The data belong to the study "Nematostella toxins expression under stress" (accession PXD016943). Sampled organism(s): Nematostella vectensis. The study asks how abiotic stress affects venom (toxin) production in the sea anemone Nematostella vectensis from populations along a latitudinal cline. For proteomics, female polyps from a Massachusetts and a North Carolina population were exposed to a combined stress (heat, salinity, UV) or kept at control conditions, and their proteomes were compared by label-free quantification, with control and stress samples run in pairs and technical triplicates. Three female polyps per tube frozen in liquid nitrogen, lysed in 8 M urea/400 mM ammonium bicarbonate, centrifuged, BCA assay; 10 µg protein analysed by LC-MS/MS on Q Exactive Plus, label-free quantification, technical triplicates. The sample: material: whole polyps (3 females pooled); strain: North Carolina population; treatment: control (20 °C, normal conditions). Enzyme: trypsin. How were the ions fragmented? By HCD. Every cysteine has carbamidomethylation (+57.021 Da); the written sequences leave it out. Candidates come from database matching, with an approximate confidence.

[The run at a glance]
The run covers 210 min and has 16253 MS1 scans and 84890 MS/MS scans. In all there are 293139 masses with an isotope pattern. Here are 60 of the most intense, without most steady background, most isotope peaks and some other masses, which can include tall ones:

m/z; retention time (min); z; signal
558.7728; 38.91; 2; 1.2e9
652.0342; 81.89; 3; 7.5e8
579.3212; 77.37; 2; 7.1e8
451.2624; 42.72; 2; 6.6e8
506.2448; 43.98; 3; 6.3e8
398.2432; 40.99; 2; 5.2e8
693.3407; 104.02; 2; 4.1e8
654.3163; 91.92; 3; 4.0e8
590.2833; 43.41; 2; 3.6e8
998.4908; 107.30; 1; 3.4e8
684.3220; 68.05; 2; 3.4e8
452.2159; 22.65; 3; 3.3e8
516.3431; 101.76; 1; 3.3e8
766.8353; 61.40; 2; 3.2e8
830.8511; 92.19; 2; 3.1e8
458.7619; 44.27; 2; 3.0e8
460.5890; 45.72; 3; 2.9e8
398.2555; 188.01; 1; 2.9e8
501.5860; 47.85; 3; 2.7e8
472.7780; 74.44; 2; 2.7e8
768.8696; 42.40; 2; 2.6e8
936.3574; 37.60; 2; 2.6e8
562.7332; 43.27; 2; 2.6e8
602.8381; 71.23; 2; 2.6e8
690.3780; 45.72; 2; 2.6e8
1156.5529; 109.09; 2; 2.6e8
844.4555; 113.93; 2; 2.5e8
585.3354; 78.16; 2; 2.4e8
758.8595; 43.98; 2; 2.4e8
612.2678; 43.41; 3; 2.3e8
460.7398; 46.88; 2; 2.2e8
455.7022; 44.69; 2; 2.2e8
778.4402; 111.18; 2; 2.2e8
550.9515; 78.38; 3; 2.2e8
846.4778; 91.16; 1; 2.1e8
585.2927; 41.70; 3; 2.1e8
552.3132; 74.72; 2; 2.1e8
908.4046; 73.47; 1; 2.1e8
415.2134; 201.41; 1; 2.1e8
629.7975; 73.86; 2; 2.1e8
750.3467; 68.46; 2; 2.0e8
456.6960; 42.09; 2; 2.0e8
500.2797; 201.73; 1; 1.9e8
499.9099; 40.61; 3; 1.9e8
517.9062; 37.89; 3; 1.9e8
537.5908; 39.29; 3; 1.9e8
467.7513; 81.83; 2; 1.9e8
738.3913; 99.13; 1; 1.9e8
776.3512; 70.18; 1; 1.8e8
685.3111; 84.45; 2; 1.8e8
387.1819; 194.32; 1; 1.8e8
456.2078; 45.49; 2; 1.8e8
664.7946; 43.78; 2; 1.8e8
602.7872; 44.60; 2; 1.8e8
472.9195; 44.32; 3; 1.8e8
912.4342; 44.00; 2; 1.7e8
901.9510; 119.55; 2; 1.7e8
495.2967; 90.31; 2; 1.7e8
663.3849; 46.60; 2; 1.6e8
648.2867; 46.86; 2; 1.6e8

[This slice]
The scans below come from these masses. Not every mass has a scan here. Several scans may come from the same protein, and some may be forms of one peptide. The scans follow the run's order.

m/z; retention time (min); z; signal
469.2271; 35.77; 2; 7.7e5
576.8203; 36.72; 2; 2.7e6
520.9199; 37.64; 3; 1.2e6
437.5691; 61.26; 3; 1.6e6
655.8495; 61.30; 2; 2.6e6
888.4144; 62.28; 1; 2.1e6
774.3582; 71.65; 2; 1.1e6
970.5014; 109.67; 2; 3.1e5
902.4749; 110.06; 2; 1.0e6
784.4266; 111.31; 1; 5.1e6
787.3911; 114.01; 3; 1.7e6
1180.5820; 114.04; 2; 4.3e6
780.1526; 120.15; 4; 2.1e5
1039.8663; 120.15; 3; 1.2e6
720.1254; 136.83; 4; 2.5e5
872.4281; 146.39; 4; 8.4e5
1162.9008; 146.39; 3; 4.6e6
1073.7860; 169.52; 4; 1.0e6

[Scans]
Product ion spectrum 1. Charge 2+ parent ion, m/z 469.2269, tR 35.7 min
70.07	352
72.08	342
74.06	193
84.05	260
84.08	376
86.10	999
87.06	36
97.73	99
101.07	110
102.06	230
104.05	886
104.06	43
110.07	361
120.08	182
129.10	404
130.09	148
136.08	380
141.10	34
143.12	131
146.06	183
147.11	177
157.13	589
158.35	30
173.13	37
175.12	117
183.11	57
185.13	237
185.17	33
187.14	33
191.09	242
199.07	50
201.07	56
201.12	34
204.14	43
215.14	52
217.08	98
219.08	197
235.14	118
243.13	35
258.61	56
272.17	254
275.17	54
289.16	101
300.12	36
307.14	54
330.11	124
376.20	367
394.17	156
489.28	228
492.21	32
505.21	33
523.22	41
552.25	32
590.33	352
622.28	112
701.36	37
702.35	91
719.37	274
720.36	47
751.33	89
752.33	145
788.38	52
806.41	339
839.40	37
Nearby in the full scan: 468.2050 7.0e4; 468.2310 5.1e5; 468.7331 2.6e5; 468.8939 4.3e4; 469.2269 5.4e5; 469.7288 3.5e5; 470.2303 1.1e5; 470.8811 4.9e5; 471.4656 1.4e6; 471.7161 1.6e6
Ions assigned: y1 +R 175.12, y3 +GG 289.16, y4 +S 376.20, y5 +L 489.28, y6 +T 590.33, y7 +E 719.37, y8 +S 806.41, b2 +MS 219.08, y7-H2O 701.36, y7-NH3 702.35, b2-H2O 201.07, b3-H2O 330.11, a2 191.09, int LS-CO 173.13, int LS-H2O 183.11, int TL-CO 187.14, int SE-H2O 199.07, int LS 201.12, int TL 215.14, int SE 217.08, Imm-T 74.06, Imm-E-H2O 84.05, Imm-L/I 86.10, Imm-E 102.06, Imm-M 104.05
Assignment: MSETLSGGR (confidence 99%)
Source protein: Actin-related protein 3 (NEMVEDRAFT_v1g165941, A7S3B3)

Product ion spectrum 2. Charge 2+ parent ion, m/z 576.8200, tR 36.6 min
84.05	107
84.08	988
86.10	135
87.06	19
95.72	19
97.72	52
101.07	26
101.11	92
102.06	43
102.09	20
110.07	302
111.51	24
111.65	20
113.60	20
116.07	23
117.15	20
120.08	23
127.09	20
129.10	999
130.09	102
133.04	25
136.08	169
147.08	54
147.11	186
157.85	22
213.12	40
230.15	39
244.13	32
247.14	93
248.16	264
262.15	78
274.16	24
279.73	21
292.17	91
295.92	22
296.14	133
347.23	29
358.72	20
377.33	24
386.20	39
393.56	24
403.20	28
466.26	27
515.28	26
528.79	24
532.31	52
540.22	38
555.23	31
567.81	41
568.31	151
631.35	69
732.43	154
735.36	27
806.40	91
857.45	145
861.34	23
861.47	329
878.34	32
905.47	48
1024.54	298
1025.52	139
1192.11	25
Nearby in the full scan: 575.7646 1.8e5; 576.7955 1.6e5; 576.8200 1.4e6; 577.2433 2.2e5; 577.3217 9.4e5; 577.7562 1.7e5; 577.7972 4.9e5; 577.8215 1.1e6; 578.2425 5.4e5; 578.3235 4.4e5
Ions assigned: y1 +K 147.11, y2 +T 248.16, y3 +V 347.23, y5 +NA 532.31, y7 +SI 732.43, y8 +E 861.47, y9 +Y 1024.54, b2 +KY 292.17, b6 735.36, b8 +AV 905.47, y1-H2O 129.10, y1-NH3 130.09, y2-H2O 230.15, y5-NH3 515.28, b2-H2O 274.16, b3-H2O 403.20, a1 101.11, parent-H2O^2 567.81, parent-NH3^2 568.31, int SINA 386.20, Imm-E-H2O 84.05, Imm-K-NH3 84.08, Imm-L/I 86.10, Imm-N 87.06, Imm-E 102.06, Imm-Y 136.08
Assignment: KYESINAVTK (confidence 99%)
Source protein: Actin-related protein 3 (NEMVEDRAFT_v1g165941, A7S3B3)

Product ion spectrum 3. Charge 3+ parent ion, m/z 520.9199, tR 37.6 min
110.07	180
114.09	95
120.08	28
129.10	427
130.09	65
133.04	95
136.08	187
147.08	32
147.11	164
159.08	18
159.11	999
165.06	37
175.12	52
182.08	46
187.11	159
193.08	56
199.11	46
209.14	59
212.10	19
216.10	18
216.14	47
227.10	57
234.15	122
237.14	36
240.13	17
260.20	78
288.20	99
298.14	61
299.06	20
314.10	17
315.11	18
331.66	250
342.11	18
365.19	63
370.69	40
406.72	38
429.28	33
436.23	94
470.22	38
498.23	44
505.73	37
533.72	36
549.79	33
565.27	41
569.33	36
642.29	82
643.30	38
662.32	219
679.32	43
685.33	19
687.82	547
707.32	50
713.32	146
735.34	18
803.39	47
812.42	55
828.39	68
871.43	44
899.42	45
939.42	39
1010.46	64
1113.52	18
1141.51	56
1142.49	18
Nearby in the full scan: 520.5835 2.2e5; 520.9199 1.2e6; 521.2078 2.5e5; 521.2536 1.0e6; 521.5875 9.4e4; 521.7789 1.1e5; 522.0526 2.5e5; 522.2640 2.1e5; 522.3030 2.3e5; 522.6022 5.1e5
Ions assigned: y1 +K 147.11, y2 +S 234.15, y3 +M 365.19, y4 +A 436.23, y5 +E 565.27, y6 +P 662.32, y6^2 331.66, y13^2 687.82, b2 +SV 187.11, b8 828.39, b9 +A 899.42, y1-H2O 129.10, y1-NH3 130.09, y2-H2O 216.14, a2 159.11, a9 871.43, int PE-CO 199.11, int SGA 216.10, int PE 227.10, int APE 298.14, int PRDE 498.23, int PRDESG 642.29
Assignment: SVPRDESGAPEAMSK (confidence 99%)
Source protein: RRM domain-containing protein (NEMVEDRAFT_v1g35532, A7RG33)

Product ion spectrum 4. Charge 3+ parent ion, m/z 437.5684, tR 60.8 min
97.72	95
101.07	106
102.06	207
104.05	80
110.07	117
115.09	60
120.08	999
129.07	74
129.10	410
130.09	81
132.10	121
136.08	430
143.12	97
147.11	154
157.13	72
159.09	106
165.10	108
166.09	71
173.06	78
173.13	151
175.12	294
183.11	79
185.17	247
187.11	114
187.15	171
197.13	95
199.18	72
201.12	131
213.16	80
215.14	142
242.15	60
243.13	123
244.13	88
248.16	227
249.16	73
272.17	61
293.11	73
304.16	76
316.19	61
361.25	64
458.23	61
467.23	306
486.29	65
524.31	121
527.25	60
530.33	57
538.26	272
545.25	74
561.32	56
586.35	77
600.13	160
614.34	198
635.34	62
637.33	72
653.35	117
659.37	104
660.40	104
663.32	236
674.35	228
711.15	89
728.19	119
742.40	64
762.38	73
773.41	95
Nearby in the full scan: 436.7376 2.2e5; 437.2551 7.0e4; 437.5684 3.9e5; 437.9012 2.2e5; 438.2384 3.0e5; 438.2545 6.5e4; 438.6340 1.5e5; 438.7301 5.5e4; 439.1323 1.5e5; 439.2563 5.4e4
Ions assigned: y1 +R 175.12, y2 +E 304.16, y3 +Y 467.23, y4 +A 538.26, y5 +V 637.33, b6 674.35, b7 +V 773.41, Imm-E 102.06, Imm-F 120.08, Imm-Y 136.08
Assignment: KPFSVDVAYER (confidence 98%)
Source protein: Actin-related protein 3 (NEMVEDRAFT_v1g165941, A7S3B3)

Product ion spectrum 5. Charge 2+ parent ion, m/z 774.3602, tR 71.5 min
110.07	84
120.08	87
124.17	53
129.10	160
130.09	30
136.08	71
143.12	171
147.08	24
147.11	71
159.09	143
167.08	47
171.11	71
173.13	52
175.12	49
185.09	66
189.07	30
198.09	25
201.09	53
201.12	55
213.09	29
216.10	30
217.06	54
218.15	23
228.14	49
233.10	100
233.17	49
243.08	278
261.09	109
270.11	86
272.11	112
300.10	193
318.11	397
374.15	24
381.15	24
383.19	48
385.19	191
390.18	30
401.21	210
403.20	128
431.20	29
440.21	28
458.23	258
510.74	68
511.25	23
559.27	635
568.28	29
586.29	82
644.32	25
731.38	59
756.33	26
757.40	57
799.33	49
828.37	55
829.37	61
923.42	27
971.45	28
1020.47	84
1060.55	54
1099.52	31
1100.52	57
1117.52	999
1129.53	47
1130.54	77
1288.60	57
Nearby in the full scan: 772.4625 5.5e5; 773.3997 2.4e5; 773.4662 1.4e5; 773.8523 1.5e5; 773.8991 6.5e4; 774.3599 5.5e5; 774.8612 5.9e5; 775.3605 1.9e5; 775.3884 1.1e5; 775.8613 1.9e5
Ions assigned: y1 +K 147.11, y2 +A 218.15, y8 923.42, y9 +P 1020.47, y9^2 510.74, y10 +P 1117.52, y10^2 559.27, y12^2 +GI 644.32, b2 +EM 261.09, b3 +G 318.11, b4 +I 431.20, y1-H2O 129.10, y1-NH3 130.09, y2-NH3 201.12, y10-H2O 1099.52, y10-NH3 1100.52, b2-H2O 243.08, b3-H2O 300.10, a2 233.10, a4 403.20, int GI-CO 143.12, int GI 171.11, int MG 189.07, int QS-H2O 198.09, int QS 216.10
Assignment: EMGIPPEQSMETAK (confidence 99%)
Source protein: Actin-related protein 3 (NEMVEDRAFT_v1g165941, A7S3B3)

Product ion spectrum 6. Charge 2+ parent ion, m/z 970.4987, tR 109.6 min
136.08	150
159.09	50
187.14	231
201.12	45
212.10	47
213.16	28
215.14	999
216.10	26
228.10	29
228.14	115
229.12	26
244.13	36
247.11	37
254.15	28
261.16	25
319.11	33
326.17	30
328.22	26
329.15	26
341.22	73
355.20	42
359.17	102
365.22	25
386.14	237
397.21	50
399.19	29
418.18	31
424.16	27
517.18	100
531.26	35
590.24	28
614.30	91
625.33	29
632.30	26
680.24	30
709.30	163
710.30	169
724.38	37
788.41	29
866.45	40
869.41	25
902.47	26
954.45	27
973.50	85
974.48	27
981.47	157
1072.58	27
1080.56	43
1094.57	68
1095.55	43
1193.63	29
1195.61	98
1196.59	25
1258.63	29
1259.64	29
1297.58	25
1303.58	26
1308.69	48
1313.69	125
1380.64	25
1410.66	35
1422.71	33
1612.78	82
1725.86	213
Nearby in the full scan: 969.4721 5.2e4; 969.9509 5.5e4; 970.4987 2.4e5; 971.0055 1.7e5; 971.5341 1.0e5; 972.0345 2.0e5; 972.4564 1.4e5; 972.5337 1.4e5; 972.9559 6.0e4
Ions assigned: y3 +IPV 328.22, y11 1080.56, y12 +D 1195.61, y13 +I 1308.69, b2 +TL 215.14, b6 632.30, b16 1612.78, b17 +I 1725.86, b4-H2O 355.20, b6-H2O 614.30, a2 187.14, int VT 201.12, int VI 213.16, int ID 229.12, int TGC 319.11, int TGCV 418.18
Assignment: TLTGCVIDSGDGVTHVIPV (confidence 90%)
Source protein: Actin-related protein 3 (NEMVEDRAFT_v1g165941, A7S3B3)

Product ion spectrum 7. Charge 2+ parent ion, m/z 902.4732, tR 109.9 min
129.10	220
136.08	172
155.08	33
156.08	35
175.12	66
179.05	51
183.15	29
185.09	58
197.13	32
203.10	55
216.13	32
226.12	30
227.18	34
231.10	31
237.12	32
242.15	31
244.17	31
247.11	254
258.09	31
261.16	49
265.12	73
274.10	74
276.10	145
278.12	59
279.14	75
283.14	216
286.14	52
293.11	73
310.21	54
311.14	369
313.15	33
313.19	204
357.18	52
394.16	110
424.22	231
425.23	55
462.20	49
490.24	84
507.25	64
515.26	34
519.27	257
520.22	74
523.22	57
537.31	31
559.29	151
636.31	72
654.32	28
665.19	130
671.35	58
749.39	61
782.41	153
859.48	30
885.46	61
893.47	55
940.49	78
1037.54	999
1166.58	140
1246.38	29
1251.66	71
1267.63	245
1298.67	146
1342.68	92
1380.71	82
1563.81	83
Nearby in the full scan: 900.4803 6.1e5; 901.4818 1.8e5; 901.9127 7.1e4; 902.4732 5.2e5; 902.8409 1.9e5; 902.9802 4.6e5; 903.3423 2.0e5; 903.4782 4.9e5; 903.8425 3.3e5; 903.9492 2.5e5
Ions assigned: y1 +R 175.12, y4 +PEN 515.26, y8 940.49, y9 +P 1037.54, y9^2 519.27, y10 +E 1166.58, y11 +T 1267.63, y12 +L 1380.71, b2 +YF 311.14, b3 +L 424.22, b4 +L 537.31, b6-H2O 749.39, a2 283.14, parent-H2O^2 893.47, int TE-CO 203.10, int LL 227.18, int TE 231.10, int FL 261.16, Imm-Y 136.08
Assignment: YFLLTEPPLNTPENR (confidence 99%)
Source protein: Actin-related protein 3 (NEMVEDRAFT_v1g165941, A7S3B3)

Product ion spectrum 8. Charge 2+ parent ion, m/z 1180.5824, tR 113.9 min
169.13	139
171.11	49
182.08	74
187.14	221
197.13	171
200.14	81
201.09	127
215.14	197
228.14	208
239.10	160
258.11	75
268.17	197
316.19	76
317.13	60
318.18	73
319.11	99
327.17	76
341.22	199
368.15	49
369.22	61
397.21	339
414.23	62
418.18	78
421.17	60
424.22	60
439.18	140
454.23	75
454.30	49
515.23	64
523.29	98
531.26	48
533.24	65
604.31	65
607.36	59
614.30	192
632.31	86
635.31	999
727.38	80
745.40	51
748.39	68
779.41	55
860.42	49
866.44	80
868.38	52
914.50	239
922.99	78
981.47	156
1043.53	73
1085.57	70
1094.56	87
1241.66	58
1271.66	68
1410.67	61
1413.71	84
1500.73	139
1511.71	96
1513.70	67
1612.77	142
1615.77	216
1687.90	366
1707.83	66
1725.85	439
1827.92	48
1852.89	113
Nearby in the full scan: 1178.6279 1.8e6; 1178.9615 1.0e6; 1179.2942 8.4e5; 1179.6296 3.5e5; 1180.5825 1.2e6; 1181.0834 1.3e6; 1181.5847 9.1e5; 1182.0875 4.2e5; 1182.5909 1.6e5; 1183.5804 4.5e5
Relative to scan 6, the neutral mass is about 420.17 Da heavier. Recurring here: that scan's b2, b6, b16 and b17. Moved by the same mass: that scan's y3 to 748.39 (y7 here), y11 to 1500.73 (y15 here), y12 to 1615.77 (y16 here).
Ions assigned: y1 +Y 182.08, y2 +G 239.10, y3 +E 368.15, y4 +A 439.18, y6 +PV 635.31, y7 +I 748.39, y10 +THV 1085.57, y12 +GV 1241.66, y14 +GD 1413.71, y15 +S 1500.73, y16 +D 1615.77, y18 +VI 1827.92, b2 +TL 215.14, b3 +T 316.19, b5 +GC 533.24, b6 +V 632.31, b7 +I 745.40, b8 +D 860.42, b15 1513.70, b16 +V 1612.77, b17 +I 1725.85, y4-H2O 421.17, b2-H2O 197.13, b5-H2O 515.23, b6-H2O 614.30, b7-H2O 727.38, b17-H2O 1707.83, a2 187.14, int VA 171.11, int AE 201.09, int AEG 258.11, int PVA 268.17, int GCV 317.13, int TGC 319.11, int PVAE 397.21, int TGCV 418.18, int PVAEG 454.23
Assignment: TLTGCVIDSGDGVTHVIPVAEGY (confidence 99%)
Source protein: Actin-related protein 3 (NEMVEDRAFT_v1g165941, A7S3B3)

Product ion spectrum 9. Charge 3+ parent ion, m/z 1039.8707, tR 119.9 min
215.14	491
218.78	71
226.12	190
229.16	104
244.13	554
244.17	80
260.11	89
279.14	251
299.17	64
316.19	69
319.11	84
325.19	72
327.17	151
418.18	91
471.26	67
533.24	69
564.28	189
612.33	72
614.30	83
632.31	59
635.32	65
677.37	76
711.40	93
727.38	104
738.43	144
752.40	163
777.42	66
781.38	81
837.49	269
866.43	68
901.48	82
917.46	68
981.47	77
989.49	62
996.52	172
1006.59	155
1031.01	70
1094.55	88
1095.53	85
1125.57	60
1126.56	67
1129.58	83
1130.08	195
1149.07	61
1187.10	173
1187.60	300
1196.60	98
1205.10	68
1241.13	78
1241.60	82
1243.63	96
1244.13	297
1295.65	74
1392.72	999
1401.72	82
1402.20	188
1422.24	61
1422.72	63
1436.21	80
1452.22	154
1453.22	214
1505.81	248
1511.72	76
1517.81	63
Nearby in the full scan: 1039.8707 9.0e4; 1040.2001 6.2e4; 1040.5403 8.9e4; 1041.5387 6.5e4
Compared with scan 8, the neutral mass is about 757.44 Da heavier. Shared peaks include scan 8's b2, b3, b5 and b6. Shifted by that mass: scan 8's y3 to 1125.57 (y10 here), y4 to 1196.60 (y11 here), y6 to 1392.72 (y13 here), y7 to 1505.81 (y14 here).
Ions assigned: y5 564.28, y6 +I 677.37, y9 +GYV 996.52, y10 +E 1125.57, y11 +A 1196.60, y12 +V 1295.65, y13 +P 1392.72, y14 +I 1505.81, y22^2 1129.58, y23^2 +D 1187.10, y24^2 +I 1243.63, y28^2 1452.22, b2 +TL 215.14, b3 +T 316.19, b5 +GC 533.24, b6 +V 632.31, b6-H2O 614.30, b7-H2O 727.38, int TGC 319.11, int TGCV 418.18, y22^2+i 1130.08, y23^2+i 1187.60
Assignment: TLTGCVIDSGDGVTHVIPVAEGYVIGSCIK (confidence 90%)
Source protein: Actin-related protein 3 (NEMVEDRAFT_v1g165941, A7S3B3)

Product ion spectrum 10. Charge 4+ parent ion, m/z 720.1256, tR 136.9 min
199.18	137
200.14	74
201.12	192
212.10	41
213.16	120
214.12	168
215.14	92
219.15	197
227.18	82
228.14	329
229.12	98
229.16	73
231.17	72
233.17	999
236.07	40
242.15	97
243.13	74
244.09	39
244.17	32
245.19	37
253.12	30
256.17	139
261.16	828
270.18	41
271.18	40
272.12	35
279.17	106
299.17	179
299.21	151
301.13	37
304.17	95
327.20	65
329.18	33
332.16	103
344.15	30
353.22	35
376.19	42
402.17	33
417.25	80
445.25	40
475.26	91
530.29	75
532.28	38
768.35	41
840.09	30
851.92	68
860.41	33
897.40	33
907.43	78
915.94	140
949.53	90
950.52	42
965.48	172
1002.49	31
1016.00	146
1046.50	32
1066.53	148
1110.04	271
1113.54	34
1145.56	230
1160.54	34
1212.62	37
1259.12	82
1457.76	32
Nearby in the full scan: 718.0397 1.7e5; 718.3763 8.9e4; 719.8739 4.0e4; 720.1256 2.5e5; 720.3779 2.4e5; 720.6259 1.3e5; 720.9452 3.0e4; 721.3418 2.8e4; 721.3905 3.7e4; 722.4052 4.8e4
Ions assigned: y11 1457.76, y14^2 +EED 915.94, y15^2 +V 965.48, y16^2 +T 1016.00, y17^2 +T 1066.53, y18^2 +S 1110.04, y19^2 +A 1145.56, y22^2 +GGL 1259.12, b2 +IF 261.16, b4 +VG 417.25, y14-NH3^2 907.43, a2 233.17, int TV 201.12, int VGG 214.12, int GGL 228.14, int VE 229.12, int GLA 242.15, int GGLA 299.17, int FVG 304.17, int VGGL 327.20, int GLAS 329.18
Assignment: IFVGGLASTTVEEDIKEYFNSLCRK isolated at M+1 (confidence 90%)
Source protein: RRM domain-containing protein (NEMVEDRAFT_v1g35532, A7RG33)

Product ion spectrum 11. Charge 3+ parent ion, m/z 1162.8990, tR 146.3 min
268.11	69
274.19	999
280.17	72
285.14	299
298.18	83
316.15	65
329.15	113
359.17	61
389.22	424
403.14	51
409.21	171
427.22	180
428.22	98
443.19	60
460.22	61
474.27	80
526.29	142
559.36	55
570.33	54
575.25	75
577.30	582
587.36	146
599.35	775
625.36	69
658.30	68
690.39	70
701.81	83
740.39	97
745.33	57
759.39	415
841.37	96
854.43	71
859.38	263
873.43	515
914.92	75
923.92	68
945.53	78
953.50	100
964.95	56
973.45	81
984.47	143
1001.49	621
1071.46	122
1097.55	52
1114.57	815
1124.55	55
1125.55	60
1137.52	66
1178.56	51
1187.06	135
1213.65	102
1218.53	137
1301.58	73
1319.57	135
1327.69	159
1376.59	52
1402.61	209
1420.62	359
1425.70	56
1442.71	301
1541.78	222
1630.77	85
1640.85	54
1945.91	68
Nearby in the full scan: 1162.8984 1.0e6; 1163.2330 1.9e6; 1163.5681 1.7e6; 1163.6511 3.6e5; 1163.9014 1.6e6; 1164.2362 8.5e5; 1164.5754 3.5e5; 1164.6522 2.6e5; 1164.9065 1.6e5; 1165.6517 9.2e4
Ions assigned: y2 +VR 274.19, y3 +D 389.22, y5 +PI 599.35, y6 +C 759.39, y7 +N 873.43, y8 +Q 1001.49, y9 +I 1114.57, y10 +V 1213.65, y11 +N 1327.69, y12 +D 1442.71, y13 +V 1541.78, y14 +V 1640.85, b2 +FH 285.14, b5 +PEF 658.30, b6 +S 745.33, b7 +N 859.38, b9 +PD 1071.46, b10 +F 1218.53, b11 +T 1319.57, b12 +T 1420.62, b14 +PL 1630.77, b16^2 +SE 923.92, b17 +V 1945.91, b17^2 973.45, b20^2 +VDN 1137.52, b21^2 +V 1187.06, y8-NH3 984.47, y9-NH3 1097.55, b7-H2O 841.37, b12-H2O 1402.61, b12-H2O^2 701.81, b16-H2O^2 914.92, b21-NH3^2 1178.56, int PLS-H2O 280.17, int PLS 298.18, int SEV 316.15, int VDN 329.15, int QNC 403.14, int PLSE 427.22, int VVDN 428.22, int PLSEV 526.29, int PEFSN 575.25, int PLSEVV 625.36
Assignment: FHPEFSNPDFTTPLSEVVDNVIQNCPIDVR (confidence 99%)
Source protein: Actin-related protein 3 (NEMVEDRAFT_v1g165941, A7S3B3)

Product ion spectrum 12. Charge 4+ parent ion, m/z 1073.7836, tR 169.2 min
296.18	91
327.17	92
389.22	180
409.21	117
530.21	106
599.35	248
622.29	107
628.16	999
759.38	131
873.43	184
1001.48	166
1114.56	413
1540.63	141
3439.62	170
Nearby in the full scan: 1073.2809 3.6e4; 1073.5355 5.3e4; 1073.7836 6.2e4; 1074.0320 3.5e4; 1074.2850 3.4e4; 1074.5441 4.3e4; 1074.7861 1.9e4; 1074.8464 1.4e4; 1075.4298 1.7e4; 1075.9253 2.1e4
Ions assigned: y3 +DVR 389.22, y5 +PI 599.35, y6 +C 759.38, y7 +N 873.43, y8 +Q 1001.48, y9 +I 1114.56
Assignment: FLGPEIFFHPEFSNPDFTTPLSEVVDNVIQNCPIDVR isolated at M+2 (confidence 30%); or FLGPEIFFHPEFSN[Deamidated]PDFTTPLSEVVDNVIQNCPIDVR isolated at M+1 (confidence 20%); or FLGPEIFFHPEFSNPDFTTPLSEVVDN[Deamidated]VIQNCPIDVR isolated at M+1 (confidence 10%); or other (confidence 40%)
Either deamidation, or the instrument picked a heavier isotope.
Source protein: Actin-related protein 3 (NEMVEDRAFT_v1g165941, A7S3B3), if the peptide is right

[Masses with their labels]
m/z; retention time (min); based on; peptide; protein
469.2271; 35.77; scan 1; MSETLSGGR; Actin-related protein 3 (A7S3B3)
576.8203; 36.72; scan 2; KYESINAVTK; Actin-related protein 3 (A7S3B3)
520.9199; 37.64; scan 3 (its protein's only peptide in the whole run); SVPRDESGAPEAMSK; RRM domain-containing protein (A7RG33) (rests on one peptide)
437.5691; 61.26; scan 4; KPFSVDVAYER; Actin-related protein 3 (A7S3B3)
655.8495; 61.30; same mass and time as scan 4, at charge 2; KPFSVDVAYER; Actin-related protein 3 (A7S3B3)
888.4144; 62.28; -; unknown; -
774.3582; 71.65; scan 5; EMGIPPEQSMETAK; Actin-related protein 3 (A7S3B3)
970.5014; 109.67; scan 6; TLTGCVIDSGDGVTHVIPV; Actin-related protein 3 (A7S3B3)
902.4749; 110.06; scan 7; YFLLTEPPLNTPENR; Actin-related protein 3 (A7S3B3)
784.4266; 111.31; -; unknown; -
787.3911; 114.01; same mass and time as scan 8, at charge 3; TLTGCVIDSGDGVTHVIPVAEGY; Actin-related protein 3 (A7S3B3)
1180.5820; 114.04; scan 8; TLTGCVIDSGDGVTHVIPVAEGY; Actin-related protein 3 (A7S3B3)
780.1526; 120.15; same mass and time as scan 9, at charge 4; TLTGCVIDSGDGVTHVIPVAEGYVIGSCIK; Actin-related protein 3 (A7S3B3)
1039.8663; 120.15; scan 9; TLTGCVIDSGDGVTHVIPVAEGYVIGSCIK; Actin-related protein 3 (A7S3B3)
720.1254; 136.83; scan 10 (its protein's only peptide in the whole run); IFVGGLASTTVEEDIKEYFNSLCRK isolated at M+1; RRM domain-containing protein (A7RG33) (rests on one peptide)
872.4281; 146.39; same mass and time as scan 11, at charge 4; FHPEFSNPDFTTPLSEVVDNVIQNCPIDVR; Actin-related protein 3 (A7S3B3)
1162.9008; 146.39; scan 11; FHPEFSNPDFTTPLSEVVDNVIQNCPIDVR; Actin-related protein 3 (A7S3B3)
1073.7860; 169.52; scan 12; FLGPEIFFHPEFSNPDFTTPLSEVVDNVIQNCPIDVR isolated at M+2 (only a guess); Actin-related protein 3 (A7S3B3), if the peptide is right

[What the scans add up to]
- Scans 1, 2, 4, 5, 6, 7, 8, 9 and 11: 9 peptides of Actin-related protein 3 (NEMVEDRAFT_v1g165941, A7S3B3). These scans cover residues 109-123, 162-191, 212-225, 255-275, 283-312 and 349-357 of its 418 residues. Scan 12 may belong here too.
- Scans 3 and 10: 2 peptides of RRM domain-containing protein (NEMVEDRAFT_v1g35532, A7RG33). These scans cover residues 73-87 and 91-115 of its 177 residues.